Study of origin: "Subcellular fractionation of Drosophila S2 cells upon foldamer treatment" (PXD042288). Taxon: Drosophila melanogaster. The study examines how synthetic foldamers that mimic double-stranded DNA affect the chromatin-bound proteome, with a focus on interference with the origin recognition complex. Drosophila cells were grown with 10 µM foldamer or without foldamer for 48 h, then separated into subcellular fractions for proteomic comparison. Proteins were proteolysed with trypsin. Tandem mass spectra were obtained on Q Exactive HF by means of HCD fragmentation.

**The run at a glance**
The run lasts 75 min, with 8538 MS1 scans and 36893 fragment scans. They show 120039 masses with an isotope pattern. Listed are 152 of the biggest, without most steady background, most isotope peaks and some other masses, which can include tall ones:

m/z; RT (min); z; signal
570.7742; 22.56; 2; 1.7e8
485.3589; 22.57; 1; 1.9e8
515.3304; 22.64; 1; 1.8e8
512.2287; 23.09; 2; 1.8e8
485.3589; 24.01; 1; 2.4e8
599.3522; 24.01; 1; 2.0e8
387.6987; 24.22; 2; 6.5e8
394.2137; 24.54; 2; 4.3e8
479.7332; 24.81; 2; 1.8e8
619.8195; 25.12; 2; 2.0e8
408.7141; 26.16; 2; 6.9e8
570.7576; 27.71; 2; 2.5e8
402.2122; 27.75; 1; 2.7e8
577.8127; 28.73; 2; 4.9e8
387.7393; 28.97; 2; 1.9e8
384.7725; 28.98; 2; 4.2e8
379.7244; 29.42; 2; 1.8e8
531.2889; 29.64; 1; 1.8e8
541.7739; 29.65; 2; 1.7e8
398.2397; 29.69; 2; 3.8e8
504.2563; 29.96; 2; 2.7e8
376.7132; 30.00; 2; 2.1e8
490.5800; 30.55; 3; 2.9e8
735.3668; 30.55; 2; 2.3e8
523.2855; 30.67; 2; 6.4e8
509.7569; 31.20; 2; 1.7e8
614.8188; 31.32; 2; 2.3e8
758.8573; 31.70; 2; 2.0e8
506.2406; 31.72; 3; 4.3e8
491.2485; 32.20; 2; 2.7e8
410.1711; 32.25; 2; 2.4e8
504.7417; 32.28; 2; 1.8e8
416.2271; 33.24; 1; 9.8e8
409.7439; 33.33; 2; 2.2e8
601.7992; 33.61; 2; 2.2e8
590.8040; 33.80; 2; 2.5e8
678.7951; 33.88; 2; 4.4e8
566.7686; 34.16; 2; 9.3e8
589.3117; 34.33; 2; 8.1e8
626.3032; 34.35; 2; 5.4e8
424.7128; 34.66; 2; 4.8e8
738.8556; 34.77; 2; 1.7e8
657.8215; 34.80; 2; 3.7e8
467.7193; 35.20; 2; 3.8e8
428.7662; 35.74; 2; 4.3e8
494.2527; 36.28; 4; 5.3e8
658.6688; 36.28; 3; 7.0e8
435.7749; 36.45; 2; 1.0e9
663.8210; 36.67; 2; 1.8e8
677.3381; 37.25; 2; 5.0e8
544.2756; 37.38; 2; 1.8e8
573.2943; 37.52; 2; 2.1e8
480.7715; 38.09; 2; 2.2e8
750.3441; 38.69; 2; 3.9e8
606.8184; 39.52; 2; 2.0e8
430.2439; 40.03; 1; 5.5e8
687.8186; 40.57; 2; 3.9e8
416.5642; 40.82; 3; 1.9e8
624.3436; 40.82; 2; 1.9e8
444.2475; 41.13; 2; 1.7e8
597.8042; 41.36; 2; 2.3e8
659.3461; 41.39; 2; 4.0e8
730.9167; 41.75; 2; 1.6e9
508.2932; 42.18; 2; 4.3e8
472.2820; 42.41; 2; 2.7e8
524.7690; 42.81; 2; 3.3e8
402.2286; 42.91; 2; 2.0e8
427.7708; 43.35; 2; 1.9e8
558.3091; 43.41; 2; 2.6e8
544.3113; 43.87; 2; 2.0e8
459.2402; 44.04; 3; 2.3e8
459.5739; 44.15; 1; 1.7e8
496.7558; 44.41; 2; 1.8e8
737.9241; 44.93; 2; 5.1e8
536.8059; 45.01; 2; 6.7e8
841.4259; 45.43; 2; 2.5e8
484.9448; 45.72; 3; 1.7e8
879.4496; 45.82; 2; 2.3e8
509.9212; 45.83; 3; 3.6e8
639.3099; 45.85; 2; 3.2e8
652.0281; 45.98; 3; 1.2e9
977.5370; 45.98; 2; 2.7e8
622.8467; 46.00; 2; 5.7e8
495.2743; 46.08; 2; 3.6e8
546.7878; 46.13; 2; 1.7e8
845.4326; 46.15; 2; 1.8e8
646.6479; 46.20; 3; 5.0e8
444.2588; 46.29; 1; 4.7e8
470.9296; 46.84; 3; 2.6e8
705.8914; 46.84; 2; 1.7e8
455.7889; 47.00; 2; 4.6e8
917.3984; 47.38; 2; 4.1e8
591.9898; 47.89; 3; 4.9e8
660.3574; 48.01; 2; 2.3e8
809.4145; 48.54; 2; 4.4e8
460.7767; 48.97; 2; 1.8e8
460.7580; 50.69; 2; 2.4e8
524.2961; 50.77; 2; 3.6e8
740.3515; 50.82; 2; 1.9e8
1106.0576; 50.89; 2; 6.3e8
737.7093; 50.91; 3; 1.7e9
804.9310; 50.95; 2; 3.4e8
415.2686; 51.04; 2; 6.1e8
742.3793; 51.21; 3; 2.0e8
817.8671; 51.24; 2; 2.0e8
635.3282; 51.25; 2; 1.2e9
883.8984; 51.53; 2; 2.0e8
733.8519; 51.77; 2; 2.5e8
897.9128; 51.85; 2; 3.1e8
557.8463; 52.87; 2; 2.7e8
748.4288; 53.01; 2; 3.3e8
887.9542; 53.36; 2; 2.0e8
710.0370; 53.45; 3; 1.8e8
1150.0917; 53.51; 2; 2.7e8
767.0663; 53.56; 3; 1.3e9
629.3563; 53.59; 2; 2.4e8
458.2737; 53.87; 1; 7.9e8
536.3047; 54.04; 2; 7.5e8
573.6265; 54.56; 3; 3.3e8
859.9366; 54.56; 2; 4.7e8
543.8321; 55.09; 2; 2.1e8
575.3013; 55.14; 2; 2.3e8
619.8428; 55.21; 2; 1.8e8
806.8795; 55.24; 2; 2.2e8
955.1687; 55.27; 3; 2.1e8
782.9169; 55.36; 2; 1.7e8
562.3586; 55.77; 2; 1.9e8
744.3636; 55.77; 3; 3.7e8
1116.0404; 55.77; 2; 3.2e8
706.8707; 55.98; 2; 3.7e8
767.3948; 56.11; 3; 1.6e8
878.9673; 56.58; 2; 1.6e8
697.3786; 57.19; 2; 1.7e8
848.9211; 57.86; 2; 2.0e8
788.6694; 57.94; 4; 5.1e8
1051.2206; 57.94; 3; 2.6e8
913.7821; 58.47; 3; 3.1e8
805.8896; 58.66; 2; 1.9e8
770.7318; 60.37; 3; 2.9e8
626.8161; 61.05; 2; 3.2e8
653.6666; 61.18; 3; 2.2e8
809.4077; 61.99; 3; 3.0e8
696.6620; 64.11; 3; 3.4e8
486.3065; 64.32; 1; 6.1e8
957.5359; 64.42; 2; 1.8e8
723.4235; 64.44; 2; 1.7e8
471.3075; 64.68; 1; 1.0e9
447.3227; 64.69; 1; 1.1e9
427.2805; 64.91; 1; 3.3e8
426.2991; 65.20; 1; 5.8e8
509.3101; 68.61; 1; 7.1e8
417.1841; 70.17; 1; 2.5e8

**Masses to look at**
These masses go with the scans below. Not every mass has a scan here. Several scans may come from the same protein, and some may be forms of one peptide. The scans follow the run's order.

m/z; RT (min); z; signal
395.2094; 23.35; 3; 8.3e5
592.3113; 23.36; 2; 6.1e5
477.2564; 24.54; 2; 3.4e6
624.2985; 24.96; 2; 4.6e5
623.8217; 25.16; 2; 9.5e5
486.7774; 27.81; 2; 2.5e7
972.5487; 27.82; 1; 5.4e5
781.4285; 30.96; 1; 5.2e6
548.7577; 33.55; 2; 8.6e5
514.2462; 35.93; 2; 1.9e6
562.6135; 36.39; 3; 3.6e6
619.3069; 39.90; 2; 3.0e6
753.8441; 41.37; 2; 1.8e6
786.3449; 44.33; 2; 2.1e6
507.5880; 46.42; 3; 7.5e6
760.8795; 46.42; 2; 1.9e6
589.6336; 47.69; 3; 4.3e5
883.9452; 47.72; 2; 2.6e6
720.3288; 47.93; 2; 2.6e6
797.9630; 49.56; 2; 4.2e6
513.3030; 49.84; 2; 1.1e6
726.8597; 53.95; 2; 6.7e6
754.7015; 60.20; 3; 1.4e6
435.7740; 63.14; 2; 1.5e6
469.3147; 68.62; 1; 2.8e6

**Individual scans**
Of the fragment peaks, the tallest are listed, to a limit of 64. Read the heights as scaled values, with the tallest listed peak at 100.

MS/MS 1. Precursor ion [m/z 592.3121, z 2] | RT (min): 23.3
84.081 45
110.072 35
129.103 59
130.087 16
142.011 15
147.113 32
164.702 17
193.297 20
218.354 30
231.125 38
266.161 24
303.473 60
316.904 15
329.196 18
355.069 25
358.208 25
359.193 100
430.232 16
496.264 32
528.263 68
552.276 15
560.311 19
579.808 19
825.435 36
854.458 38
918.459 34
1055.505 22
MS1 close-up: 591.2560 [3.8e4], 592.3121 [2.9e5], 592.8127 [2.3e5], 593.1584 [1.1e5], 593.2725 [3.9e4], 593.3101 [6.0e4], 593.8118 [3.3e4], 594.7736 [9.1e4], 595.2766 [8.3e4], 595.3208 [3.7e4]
Peak labels: y1 147.11 | y3 359.19 | y4 430.23 | y8 918.46 | y9(2+) 528.26 | b2 266.16 | b7 825.44 | y1-18 129.10 | y1-17 130.09 | y8-64 854.46 | y9-64(2+) 496.26 | parent-64(2+) 560.31 | K-17 immonium 84.08 | H immonium 110.07
Peptide matches:
  KHEIM[Oxidation]VAPDK (prob. 0.99)
From: Dynein light chain roadblock (robl, Q7KMS3)

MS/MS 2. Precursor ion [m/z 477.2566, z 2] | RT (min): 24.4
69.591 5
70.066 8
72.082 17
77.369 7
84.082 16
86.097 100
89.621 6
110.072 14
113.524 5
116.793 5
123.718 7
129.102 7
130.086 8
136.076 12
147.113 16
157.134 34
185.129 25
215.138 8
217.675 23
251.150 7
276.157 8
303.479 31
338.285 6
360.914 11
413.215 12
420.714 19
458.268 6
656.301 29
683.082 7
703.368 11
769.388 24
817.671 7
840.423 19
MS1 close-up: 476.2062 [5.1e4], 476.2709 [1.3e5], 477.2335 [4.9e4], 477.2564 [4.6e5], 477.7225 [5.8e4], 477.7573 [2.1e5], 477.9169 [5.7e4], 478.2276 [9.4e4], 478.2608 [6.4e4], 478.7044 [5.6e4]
Peak labels: y1 147.11 | y2 276.16 | y3 413.22 | y5 656.30 | y6 769.39 | y7 840.42 | y7(2+) 420.71 | b2 185.13 | y1-18 129.10 | y1-17 130.09 | a2 157.13 | K-17 immonium 84.08 | L/I immonium 86.10 | H immonium 110.07
Peptide matches:
  LAIDQHEK (prob. 0.99)
From: Sterile20-like kinase, isoform B (Slik, Q9W179)

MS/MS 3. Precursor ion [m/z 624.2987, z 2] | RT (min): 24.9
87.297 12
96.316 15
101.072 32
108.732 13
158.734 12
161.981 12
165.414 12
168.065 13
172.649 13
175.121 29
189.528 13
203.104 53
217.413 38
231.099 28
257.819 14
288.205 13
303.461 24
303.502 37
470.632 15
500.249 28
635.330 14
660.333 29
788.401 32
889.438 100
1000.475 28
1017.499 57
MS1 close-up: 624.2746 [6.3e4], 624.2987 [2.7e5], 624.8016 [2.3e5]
Peak labels: y1 175.12 | y2 288.21 | y5 660.33 | y6 788.40 | y7 889.44 | y8 1017.50 | b2 231.10 | y8-17 1000.48 | y8-18(2+) 500.25 | a2 203.10 | Q immonium 101.07
Peptide matches:
  TEQTQENELR (prob. 0.99)
From: Sterile20-like kinase, isoform B (Slik, Q9W179)

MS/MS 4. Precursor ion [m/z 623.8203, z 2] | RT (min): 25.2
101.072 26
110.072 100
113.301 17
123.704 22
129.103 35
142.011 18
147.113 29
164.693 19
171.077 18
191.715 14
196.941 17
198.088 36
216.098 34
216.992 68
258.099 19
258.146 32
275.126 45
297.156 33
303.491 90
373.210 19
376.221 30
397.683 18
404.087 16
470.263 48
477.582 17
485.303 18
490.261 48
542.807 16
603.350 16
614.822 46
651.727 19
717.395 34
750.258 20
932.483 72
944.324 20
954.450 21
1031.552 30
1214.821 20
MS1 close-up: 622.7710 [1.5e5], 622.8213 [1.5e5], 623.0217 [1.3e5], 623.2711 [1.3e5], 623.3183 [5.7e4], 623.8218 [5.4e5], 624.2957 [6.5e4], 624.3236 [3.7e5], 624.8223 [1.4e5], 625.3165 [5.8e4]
Peak labels: y1 147.11 | y3 376.22 | y4 490.26 | y5 603.35 | y6 717.40 | y8 932.48 | y9 1031.55 | b2 216.10 | y1-18 129.10 | y2-17 258.15 | b2-18 198.09 | b3-18 297.16 | a1 101.07 | parent-18(2+) 614.82
Peptide matches:
  QSVSQNLNTQK (prob. 0.90)
From: LD15904p (pzg, Q9VP57)

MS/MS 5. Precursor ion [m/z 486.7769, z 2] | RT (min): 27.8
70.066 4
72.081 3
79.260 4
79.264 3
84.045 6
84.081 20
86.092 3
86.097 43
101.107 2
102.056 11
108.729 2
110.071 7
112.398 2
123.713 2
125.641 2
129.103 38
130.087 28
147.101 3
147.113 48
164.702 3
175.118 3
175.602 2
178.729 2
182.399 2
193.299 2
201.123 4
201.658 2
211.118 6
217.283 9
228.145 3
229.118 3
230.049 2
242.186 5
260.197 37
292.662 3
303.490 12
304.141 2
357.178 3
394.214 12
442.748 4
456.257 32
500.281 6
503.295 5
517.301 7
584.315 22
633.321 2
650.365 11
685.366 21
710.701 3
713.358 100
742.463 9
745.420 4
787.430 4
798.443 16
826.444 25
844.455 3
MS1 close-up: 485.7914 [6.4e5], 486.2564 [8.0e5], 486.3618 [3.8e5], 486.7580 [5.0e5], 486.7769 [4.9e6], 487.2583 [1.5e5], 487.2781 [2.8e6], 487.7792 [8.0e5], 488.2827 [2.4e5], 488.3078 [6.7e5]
Peak labels: y1 147.11 | y2 260.20 | y4 517.30 | y6 745.42 | b2 228.15 | b4 456.26 | b5 584.32 | b5(2+) 292.66 | b6 713.36 | b6(2+) 357.18 | b7 826.44 | y1-18 129.10 | y1-17 130.09 | y2-18 242.19 | y7-17(2+) 442.75 | b2-17 211.12 | a6 685.37 | a7 798.44 | internal-LD-28 201.12 | internal-LD 229.12 | E-18 immonium 84.05 | K-17 immonium 84.08 | L/I immonium 86.10 | K immonium 101.11 | E immonium 102.06
Peptide matches:
  ARLDQELK (prob. 0.98)
From: Small ribosomal subunit protein uS4 (RpS9, P55935)

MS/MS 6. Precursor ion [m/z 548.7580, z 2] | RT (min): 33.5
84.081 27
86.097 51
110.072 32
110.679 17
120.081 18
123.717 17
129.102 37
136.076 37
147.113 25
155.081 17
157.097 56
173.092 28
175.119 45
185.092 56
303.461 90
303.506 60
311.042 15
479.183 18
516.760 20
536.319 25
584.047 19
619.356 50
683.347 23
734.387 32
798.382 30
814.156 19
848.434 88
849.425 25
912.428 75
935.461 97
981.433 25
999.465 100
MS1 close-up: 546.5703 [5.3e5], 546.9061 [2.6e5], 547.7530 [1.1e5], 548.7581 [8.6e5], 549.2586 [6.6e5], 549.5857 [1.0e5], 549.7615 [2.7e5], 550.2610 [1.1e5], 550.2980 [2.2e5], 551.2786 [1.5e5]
Peak labels: y1 175.12 | y4 536.32 | y6 798.38 | y7 912.43 | y8 999.47 | b2 185.09 | y5-64 619.36 | y6-64 734.39 | y8-64 935.46 | a2 157.10 | parent-64(2+) 516.76 | L/I immonium 86.10 | F immonium 120.08
Peptide matches:
  PSNDM[Oxidation]TFLR (prob. 0.99)
From: Dynein light chain roadblock (robl, Q7KMS3)

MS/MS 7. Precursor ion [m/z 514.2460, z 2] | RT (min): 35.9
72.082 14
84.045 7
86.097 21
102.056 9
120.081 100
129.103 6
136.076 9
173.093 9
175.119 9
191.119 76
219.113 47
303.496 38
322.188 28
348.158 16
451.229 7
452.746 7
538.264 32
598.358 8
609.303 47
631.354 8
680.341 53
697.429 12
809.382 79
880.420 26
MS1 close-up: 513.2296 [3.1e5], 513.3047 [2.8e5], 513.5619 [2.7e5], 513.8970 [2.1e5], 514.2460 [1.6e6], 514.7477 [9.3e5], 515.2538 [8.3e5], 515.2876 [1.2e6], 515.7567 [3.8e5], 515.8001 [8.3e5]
Peak labels: y1 175.12 | y2 322.19 | y3 451.23 | y4 538.26 | y5 609.30 | y6 680.34 | y7 809.38 | y8 880.42 | b2 219.11 | b3 348.16 | a2 191.12 | E-18 immonium 84.05 | E immonium 102.06 | F immonium 120.08
Peptide matches:
  FAEAASEFR (prob. 0.99)
From: Protein phosphatase methylesterase 1 (Dmel\CG5068, Q95R98)

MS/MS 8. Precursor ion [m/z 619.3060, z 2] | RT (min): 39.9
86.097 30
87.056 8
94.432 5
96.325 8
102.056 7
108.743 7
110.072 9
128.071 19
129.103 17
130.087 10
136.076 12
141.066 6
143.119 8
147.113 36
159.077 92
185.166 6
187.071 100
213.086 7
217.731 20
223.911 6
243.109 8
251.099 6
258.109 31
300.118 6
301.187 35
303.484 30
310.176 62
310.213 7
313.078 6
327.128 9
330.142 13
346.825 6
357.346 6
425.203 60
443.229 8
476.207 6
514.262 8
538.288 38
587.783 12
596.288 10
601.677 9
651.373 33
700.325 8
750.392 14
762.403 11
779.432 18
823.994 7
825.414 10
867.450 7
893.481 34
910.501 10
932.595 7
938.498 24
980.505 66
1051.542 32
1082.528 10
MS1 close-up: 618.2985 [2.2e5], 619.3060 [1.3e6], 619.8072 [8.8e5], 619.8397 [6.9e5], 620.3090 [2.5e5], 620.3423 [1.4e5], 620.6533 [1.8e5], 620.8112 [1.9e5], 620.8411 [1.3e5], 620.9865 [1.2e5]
Peak labels: y1 147.11 | y2 310.18 | y3 425.20 | y4 538.29 | y5 651.37 | y6 779.43 | y7 893.48 | y8 980.51 | y9 1051.54 | b2 187.07 | b3 258.11 | b7 700.33 | y1-18 129.10 | y1-17 130.09 | y6-17 762.40 | b4-18 327.13 | a2 159.08 | internal-NQ 243.11 | internal-SNQ 330.14 | L/I immonium 86.10 | N immonium 87.06 | Y immonium 136.08
Peptide matches:
  DAASNQLIDYK (prob. 0.99)
From: Catalase (Cat, P17336)

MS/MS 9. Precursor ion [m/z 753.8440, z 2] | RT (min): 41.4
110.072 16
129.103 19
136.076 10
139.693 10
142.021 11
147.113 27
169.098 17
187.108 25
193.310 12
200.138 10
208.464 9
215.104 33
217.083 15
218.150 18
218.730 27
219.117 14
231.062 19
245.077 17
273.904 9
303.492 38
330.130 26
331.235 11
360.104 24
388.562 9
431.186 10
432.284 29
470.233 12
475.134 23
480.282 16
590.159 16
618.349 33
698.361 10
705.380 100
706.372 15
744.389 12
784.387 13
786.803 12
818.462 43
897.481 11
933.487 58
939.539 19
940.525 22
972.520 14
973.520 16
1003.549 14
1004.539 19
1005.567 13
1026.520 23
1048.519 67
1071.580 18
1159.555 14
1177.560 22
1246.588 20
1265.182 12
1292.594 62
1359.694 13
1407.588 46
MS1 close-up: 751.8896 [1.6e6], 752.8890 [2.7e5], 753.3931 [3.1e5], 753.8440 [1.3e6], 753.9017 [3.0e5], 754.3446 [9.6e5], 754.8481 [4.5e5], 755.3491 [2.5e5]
Peak labels: y1 147.11 | y2 218.15 | y3 331.24 | y4 432.28 | y6 618.35 | y7 705.38 | y8 818.46 | y9 933.49 | y10 1048.52 | y11 1177.56 | y12 1292.59 | b2 215.10 | b3 330.13 | y1-18 129.10 | y2-18 200.14 | y11-18 1159.56 | a2 187.11 | internal-DT 217.08 | internal-DD 231.06 | internal-DE 245.08 | internal-DDE 360.10 | internal-DDED 475.13
Peptide matches:
  VDDEDDLSADTLAK (prob. 0.99)
From: Protein phosphatase methylesterase 1 (Dmel\CG5068, Q95R98)

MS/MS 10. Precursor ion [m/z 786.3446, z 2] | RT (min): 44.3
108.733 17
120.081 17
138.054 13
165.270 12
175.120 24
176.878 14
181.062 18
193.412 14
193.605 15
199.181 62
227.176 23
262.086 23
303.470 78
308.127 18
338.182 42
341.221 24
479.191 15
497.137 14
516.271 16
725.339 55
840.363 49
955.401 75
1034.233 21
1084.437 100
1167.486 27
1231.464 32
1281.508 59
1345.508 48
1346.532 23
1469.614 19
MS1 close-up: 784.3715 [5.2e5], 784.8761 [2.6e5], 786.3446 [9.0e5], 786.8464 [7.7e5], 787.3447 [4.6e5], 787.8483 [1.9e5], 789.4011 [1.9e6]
Peak labels: y1 175.12 | y2 338.18 | y5 725.34 | y6 840.36 | y7 955.40 | y8 1084.44 | y9 1231.46 | y10 1345.51 | b2 227.18 | b3 341.22 | a2 199.18 | internal-NM[Oxidation] 262.09
Peptide matches:
  ILNM[Oxidation]EDDSNWYR (prob. 0.99)
From: Growth factor receptor-bound protein 2 (drk, Q08012)

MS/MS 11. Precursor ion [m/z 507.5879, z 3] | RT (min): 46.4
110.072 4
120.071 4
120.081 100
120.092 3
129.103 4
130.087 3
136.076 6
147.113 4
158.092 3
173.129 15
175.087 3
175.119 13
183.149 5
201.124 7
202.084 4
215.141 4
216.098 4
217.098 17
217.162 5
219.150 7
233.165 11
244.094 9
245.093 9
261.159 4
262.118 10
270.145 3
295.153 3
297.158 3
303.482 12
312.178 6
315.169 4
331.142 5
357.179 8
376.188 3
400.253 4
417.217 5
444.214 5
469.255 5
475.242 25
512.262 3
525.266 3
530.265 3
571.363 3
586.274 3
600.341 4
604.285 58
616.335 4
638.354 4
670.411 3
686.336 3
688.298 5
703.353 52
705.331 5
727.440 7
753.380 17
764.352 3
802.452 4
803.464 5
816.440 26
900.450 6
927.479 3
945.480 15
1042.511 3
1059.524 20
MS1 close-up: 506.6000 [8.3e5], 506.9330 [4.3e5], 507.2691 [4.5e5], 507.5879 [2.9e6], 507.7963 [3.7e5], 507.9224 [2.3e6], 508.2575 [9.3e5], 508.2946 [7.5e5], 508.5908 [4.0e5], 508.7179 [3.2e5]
Peak labels: y1 175.12 | y2 312.18 | y3 475.24 | y4 604.29 | y5 703.35 | y6 816.44 | y7 945.48 | y8 1059.52 | y8(2+) 530.27 | b2 262.12 | y1-17 158.09 | y2-17 295.15 | y4-18 586.27 | b2-17 245.09 | b3-18 331.14 | b6-17 688.30 | b8-17 900.45 | internal-SL-28 173.13 | internal-SL 201.12 | internal-NS 202.08 | internal-NE-28 216.10 | internal-NE 244.09 | internal-NSL-18 297.16 | internal-NSL 315.17 | internal-LNE 357.18 | H immonium 110.07 | F immonium 120.08 | Y immonium 136.08
Peptide matches:
  FNSLNELVEYHR (prob. 0.99)
From: Growth factor receptor-bound protein 2 (drk, Q08012)
Probable co-eluting peptide: LFDLYQSK [z=2] - y1 147.11 | b2 261.16 | b3 376.19 | y4 525.27 | y5 638.35 | y6 753.38

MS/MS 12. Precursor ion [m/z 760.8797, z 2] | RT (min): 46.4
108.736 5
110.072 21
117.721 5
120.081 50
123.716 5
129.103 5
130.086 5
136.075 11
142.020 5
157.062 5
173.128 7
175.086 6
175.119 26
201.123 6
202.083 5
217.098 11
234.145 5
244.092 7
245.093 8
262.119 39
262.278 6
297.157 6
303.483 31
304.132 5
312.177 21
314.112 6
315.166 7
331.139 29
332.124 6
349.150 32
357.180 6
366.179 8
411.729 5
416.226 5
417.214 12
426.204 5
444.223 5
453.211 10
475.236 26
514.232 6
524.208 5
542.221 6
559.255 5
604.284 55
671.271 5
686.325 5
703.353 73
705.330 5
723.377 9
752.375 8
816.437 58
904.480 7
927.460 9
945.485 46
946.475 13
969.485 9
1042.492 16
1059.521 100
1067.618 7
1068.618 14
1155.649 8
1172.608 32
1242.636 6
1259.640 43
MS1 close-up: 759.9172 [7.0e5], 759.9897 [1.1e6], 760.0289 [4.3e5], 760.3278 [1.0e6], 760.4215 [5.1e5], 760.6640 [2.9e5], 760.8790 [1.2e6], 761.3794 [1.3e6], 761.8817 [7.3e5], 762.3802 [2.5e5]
The same neutral mass as scan 11, in a different charge state and at about the same time. Shared peaks include scan 11's y1, y2, y3, y4, y5, y6, y7 and y8.
Peak labels: y1 175.12 | y2 312.18 | y3 475.24 | y4 604.28 | y5 703.35 | y6 816.44 | y7 945.49 | y8 1059.52 | y9 1172.61 | y10 1259.64 | b2 262.12 | b3 349.15 | y5-17 686.33 | y7-18 927.46 | y8-17 1042.49 | b2-17 245.09 | b3-18 331.14 | b3-17 332.12 | b4-18 444.22 | b5-17 559.26 | internal-SL-28 173.13 | internal-SL 201.12 | internal-NS 202.08 | internal-NE 244.09 | internal-NSL-18 297.16 | internal-NSL 315.17 | internal-LNE 357.18 | H immonium 110.07 | F immonium 120.08 | Y immonium 136.08
Peptide matches:
  FNSLNELVEYHR (prob. 0.99)
From: Growth factor receptor-bound protein 2 (drk, Q08012)

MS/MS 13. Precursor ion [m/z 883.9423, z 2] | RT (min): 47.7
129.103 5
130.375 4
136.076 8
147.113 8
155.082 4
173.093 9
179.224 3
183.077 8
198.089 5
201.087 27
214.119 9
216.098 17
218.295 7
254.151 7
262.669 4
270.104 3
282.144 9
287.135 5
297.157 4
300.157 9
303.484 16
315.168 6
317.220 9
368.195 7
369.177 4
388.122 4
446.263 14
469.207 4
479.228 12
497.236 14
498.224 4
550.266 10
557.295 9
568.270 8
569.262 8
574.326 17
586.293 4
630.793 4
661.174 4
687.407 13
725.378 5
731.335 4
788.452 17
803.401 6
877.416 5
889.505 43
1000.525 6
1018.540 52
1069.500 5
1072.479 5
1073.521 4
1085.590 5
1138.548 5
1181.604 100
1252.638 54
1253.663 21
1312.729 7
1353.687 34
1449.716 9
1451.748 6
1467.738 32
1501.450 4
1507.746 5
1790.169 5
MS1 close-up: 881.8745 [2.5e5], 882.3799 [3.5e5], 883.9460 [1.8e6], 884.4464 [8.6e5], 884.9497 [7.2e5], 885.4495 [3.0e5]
Peak labels: y1 147.11 | y3 317.22 | y4 446.26 | y5 574.33 | y6 687.41 | y7 788.45 | y8 889.51 | y9 1018.54 | y10 1181.60 | y11 1252.64 | y12 1353.69 | y13 1467.74 | b2 201.09 | b3 300.16 | b6 586.29 | y1-18 129.10 | y5-17 557.30 | y9-18 1000.53 | y13-18 1449.72 | y13-18(2+) 725.38 | b2-18 183.08 | b3-18 282.14 | b5-18 497.24 | b5-17 498.22 | b6-18 568.27 | b6-17 569.26 | b7-18 731.34 | a2 173.09 | internal-NT-18 198.09 | internal-VN 214.12 | internal-NT 216.10 | internal-NTA 287.14 | internal-VNT-18 297.16 | internal-VNT 315.17 | Y immonium 136.08
Peptide matches:
  EAVNTAYETTLQEGLK (prob. 0.99)
From: Probable enoyl-CoA hydratase, mitochondrial (Echs1, Q7JR58)

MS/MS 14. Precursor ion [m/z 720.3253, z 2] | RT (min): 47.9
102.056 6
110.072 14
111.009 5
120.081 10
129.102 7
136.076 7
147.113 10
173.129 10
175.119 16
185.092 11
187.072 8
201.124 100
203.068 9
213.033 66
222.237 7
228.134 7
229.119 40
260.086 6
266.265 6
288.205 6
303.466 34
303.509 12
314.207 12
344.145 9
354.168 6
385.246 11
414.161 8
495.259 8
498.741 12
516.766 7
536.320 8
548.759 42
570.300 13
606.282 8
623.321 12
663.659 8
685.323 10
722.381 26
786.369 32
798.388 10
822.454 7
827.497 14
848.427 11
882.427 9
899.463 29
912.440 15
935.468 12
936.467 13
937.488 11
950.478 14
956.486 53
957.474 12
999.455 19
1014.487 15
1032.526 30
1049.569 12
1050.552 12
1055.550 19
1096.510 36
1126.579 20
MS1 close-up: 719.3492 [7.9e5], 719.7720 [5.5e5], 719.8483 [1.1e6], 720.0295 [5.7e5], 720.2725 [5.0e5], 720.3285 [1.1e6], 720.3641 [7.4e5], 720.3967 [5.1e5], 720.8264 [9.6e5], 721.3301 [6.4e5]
Relative to scan 6, the neutral mass is about 343.13 Da heavier. The peaks in common include scan 6's y1, y4, y6 and y8.
Peak labels: y1 175.12 | y2 288.21 | y4 536.32 | y6 798.39 | y8 999.46 | y9 1096.51 | y9(2+) 548.76 | b2 229.12 | b3 344.15 | y7-64 848.43 | a2 201.12 | internal-DPSN 414.16 | F immonium 120.08
Peptide matches:
  DLDPSNDM[Oxidation]TFLR (prob. 0.99)
From: Dynein light chain roadblock (robl, Q7KMS3)
Probable co-eluting peptide: TVLAVGPAAAADIDR [z=2] - b3 314.21 | b4 385.25 | y9 899.46 | y10 956.49 | y11 1055.55

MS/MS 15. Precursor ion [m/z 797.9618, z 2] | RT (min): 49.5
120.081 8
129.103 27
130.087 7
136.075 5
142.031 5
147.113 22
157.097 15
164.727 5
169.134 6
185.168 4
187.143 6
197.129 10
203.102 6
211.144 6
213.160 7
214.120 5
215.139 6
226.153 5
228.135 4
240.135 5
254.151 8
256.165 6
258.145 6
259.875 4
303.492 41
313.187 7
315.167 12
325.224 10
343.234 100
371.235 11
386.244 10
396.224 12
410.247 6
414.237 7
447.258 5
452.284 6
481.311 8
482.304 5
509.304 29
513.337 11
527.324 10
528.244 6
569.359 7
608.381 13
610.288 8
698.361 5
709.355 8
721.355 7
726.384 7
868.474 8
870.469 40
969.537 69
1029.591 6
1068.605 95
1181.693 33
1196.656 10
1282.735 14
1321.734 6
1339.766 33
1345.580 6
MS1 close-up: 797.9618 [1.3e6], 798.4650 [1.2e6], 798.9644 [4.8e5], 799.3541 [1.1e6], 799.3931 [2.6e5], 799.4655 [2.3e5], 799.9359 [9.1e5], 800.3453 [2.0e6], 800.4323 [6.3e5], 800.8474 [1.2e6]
Peak labels: y1 147.11 | y3 343.23 | y5 513.34 | y8 870.47 | y9 969.54 | y10 1068.61 | y11 1181.69 | y12 1282.74 | y13 1339.77 | b2 157.10 | b3 256.17 | b4 313.19 | b5 414.24 | b6 527.32 | y1-17 130.09 | y3-18 325.22 | y13-18 1321.73 | b5-18 396.22 | b6-18 509.30 | b7-18 608.38 | a2 129.10 | internal-PV-28 169.13 | internal-TI-28 187.14 | internal-PV 197.13 | internal-IP 211.14 | internal-IV 213.16 | internal-VN 214.12 | internal-TI 215.14 | internal-VGT-18 240.14 | internal-VGT 258.15
Peptide matches:
  GVVGTIVVNNEGIPVK (prob. 0.99)
From: Dynein light chain roadblock (robl, Q7KMS3)

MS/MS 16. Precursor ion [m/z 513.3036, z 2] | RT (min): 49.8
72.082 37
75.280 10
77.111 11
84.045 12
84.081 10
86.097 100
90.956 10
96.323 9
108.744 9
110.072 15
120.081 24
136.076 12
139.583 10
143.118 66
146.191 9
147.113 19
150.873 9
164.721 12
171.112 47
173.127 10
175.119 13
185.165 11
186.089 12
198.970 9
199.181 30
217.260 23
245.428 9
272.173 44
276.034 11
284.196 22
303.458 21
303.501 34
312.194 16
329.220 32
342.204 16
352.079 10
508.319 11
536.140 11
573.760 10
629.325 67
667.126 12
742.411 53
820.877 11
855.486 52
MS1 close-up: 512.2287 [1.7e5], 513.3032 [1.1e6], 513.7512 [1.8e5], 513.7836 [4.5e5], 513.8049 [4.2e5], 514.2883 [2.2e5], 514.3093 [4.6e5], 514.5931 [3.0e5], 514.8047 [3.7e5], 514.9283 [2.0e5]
Peak labels: y1 175.12 | y2 272.17 | y5 629.33 | y6 742.41 | y7 855.49 | b2 171.11 | b3 284.20 | a2 143.12 | internal-LID 342.20 | V immonium 72.08 | E-18 immonium 84.05 | L/I immonium 86.10
Peptide matches:
  AVLIDLEPR (prob. 0.50)
  AVLLDLEPR (prob. 0.50)
From: Tubulin gamma-2 chain (gammaTub37C, P42271) (or a close relative)

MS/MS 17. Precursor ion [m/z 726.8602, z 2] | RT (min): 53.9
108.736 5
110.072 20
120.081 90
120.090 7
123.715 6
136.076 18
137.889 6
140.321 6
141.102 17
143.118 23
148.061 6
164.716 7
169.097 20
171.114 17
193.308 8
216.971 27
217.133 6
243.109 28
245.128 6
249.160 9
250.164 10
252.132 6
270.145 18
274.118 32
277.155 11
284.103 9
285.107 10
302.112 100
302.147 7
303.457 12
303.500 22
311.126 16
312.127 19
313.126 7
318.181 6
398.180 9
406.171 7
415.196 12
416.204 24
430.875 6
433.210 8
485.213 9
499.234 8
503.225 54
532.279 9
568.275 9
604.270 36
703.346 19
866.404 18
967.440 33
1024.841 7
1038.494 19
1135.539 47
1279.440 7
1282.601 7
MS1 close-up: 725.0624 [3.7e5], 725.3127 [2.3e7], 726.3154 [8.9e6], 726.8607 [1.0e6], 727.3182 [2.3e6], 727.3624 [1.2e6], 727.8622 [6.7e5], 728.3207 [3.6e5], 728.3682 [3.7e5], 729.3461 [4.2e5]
Peak labels: y2 243.11 | y3 406.17 | y4 503.23 | y5 604.27 | y6 703.35 | y7 866.40 | y8 967.44 | y9 1038.49 | y10 1135.54 | y10(2+) 568.28 | y11 1282.60 | b2 171.11 | b3 318.18 | y4-18 485.21 | a2 143.12 | internal-PA-28 141.10 | internal-PA 169.10 | internal-FP-28 217.13 | internal-FP 245.13 | internal-PAT 270.15 | internal-PYH 398.18 | internal-PATY 433.21 | internal-PATYV 532.28 | H immonium 110.07 | F immonium 120.08 | Y immonium 136.08
Peptide matches:
  GIFPATYVTPYHS (prob. 0.99)
From: Growth factor receptor-bound protein 2 (drk, Q08012)

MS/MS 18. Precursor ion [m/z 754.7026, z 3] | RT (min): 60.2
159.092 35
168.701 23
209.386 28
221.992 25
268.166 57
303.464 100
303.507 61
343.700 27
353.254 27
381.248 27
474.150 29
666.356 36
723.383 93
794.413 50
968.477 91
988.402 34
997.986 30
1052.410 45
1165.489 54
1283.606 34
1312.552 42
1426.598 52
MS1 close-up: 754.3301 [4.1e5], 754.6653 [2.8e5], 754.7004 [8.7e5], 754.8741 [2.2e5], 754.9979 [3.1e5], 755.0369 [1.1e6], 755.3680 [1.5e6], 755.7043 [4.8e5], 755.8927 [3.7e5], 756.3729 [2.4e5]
Peak labels: y8 1052.41 | y9 1165.49 | y10 1312.55 | y11 1426.60 | y16(2+) 997.99 | b3 268.17 | b4 381.25 | y8-64 988.40 | a4 353.25
Peptide matches:
  GPILLQDVNFLDEM[Oxidation]SHFDR (prob. 0.90)
From: Catalase (Cat, P17336)

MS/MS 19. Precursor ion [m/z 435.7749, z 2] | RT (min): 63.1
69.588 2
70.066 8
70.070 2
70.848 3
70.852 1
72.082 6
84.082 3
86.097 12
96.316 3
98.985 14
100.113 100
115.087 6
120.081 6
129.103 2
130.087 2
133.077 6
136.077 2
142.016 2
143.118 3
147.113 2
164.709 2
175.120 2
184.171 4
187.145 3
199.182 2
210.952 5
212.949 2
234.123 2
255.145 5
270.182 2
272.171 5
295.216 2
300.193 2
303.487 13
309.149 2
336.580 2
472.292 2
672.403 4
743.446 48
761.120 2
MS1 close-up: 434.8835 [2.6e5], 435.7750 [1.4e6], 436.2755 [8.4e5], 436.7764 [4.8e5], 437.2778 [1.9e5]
Peak labels: none made
Peptide matches: not identified

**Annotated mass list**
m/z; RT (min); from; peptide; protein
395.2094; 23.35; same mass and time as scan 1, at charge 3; KHEIM[Oxidation]VAPDK; robl
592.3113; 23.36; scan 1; KHEIM[Oxidation]VAPDK; robl
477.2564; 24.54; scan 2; LAIDQHEK; Slik
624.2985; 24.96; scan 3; TEQTQENELR; Slik
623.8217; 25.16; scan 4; QSVSQNLNTQK; pzg
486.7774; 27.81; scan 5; ARLDQELK; RpS9
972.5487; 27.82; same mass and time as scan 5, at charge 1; ARLDQELK; RpS9
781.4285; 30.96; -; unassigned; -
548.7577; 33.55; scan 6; PSNDM[Oxidation]TFLR; robl
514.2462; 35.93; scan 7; FAEAASEFR; Protein phosphatase methylesterase 1 (Q95R98)
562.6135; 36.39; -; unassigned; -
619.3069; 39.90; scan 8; DAASNQLIDYK; Cat
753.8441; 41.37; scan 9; VDDEDDLSADTLAK; Protein phosphatase methylesterase 1 (Q95R98)
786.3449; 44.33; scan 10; ILNM[Oxidation]EDDSNWYR; drk
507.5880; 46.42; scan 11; FNSLNELVEYHR; drk
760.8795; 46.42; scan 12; FNSLNELVEYHR; drk
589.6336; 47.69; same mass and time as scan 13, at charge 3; EAVNTAYETTLQEGLK; Echs1
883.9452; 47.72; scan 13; EAVNTAYETTLQEGLK; Echs1
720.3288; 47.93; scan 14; DLDPSNDM[Oxidation]TFLR; robl
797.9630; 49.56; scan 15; GVVGTIVVNNEGIPVK; robl
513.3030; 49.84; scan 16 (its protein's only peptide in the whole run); AVLIDLEPR (I or L uncertain); gammaTub37C (or a close relative) (rests on one peptide)
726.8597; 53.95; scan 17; GIFPATYVTPYHS; drk
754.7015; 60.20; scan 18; GPILLQDVNFLDEM[Oxidation]SHFDR; Cat
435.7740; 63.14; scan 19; unassigned; -
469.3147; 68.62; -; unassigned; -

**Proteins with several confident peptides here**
- Scans 1, 6, 14 and 15: 4 peptides of Dynein light chain roadblock (robl, Q7KMS3). These scans cover residues 17-32, 60-71 and 76-85 of its 97 residues.
- Scans 2 and 3: 2 peptides of Sterile20-like kinase, isoform B (Slik, Q9W179). These scans cover residues 998-1007 and 1301-1308 of its 1703 residues.
- Scans 7 and 9: 2 peptides of Protein phosphatase methylesterase 1 (Dmel\CG5068, Q95R98). These scans cover residues 115-128 and 395-403 of its 409 residues.
- Scans 8 and 18: 2 peptides of Catalase (Cat, P17336). These scans cover residues 5-15 and 46-64 of its 506 residues.
- Scans 10, 11, 12 and 17: 3 peptides of Growth factor receptor-bound protein 2 (drk, Q08012). These scans cover residues 27-38, 124-135 and 199-211 of its 211 residues.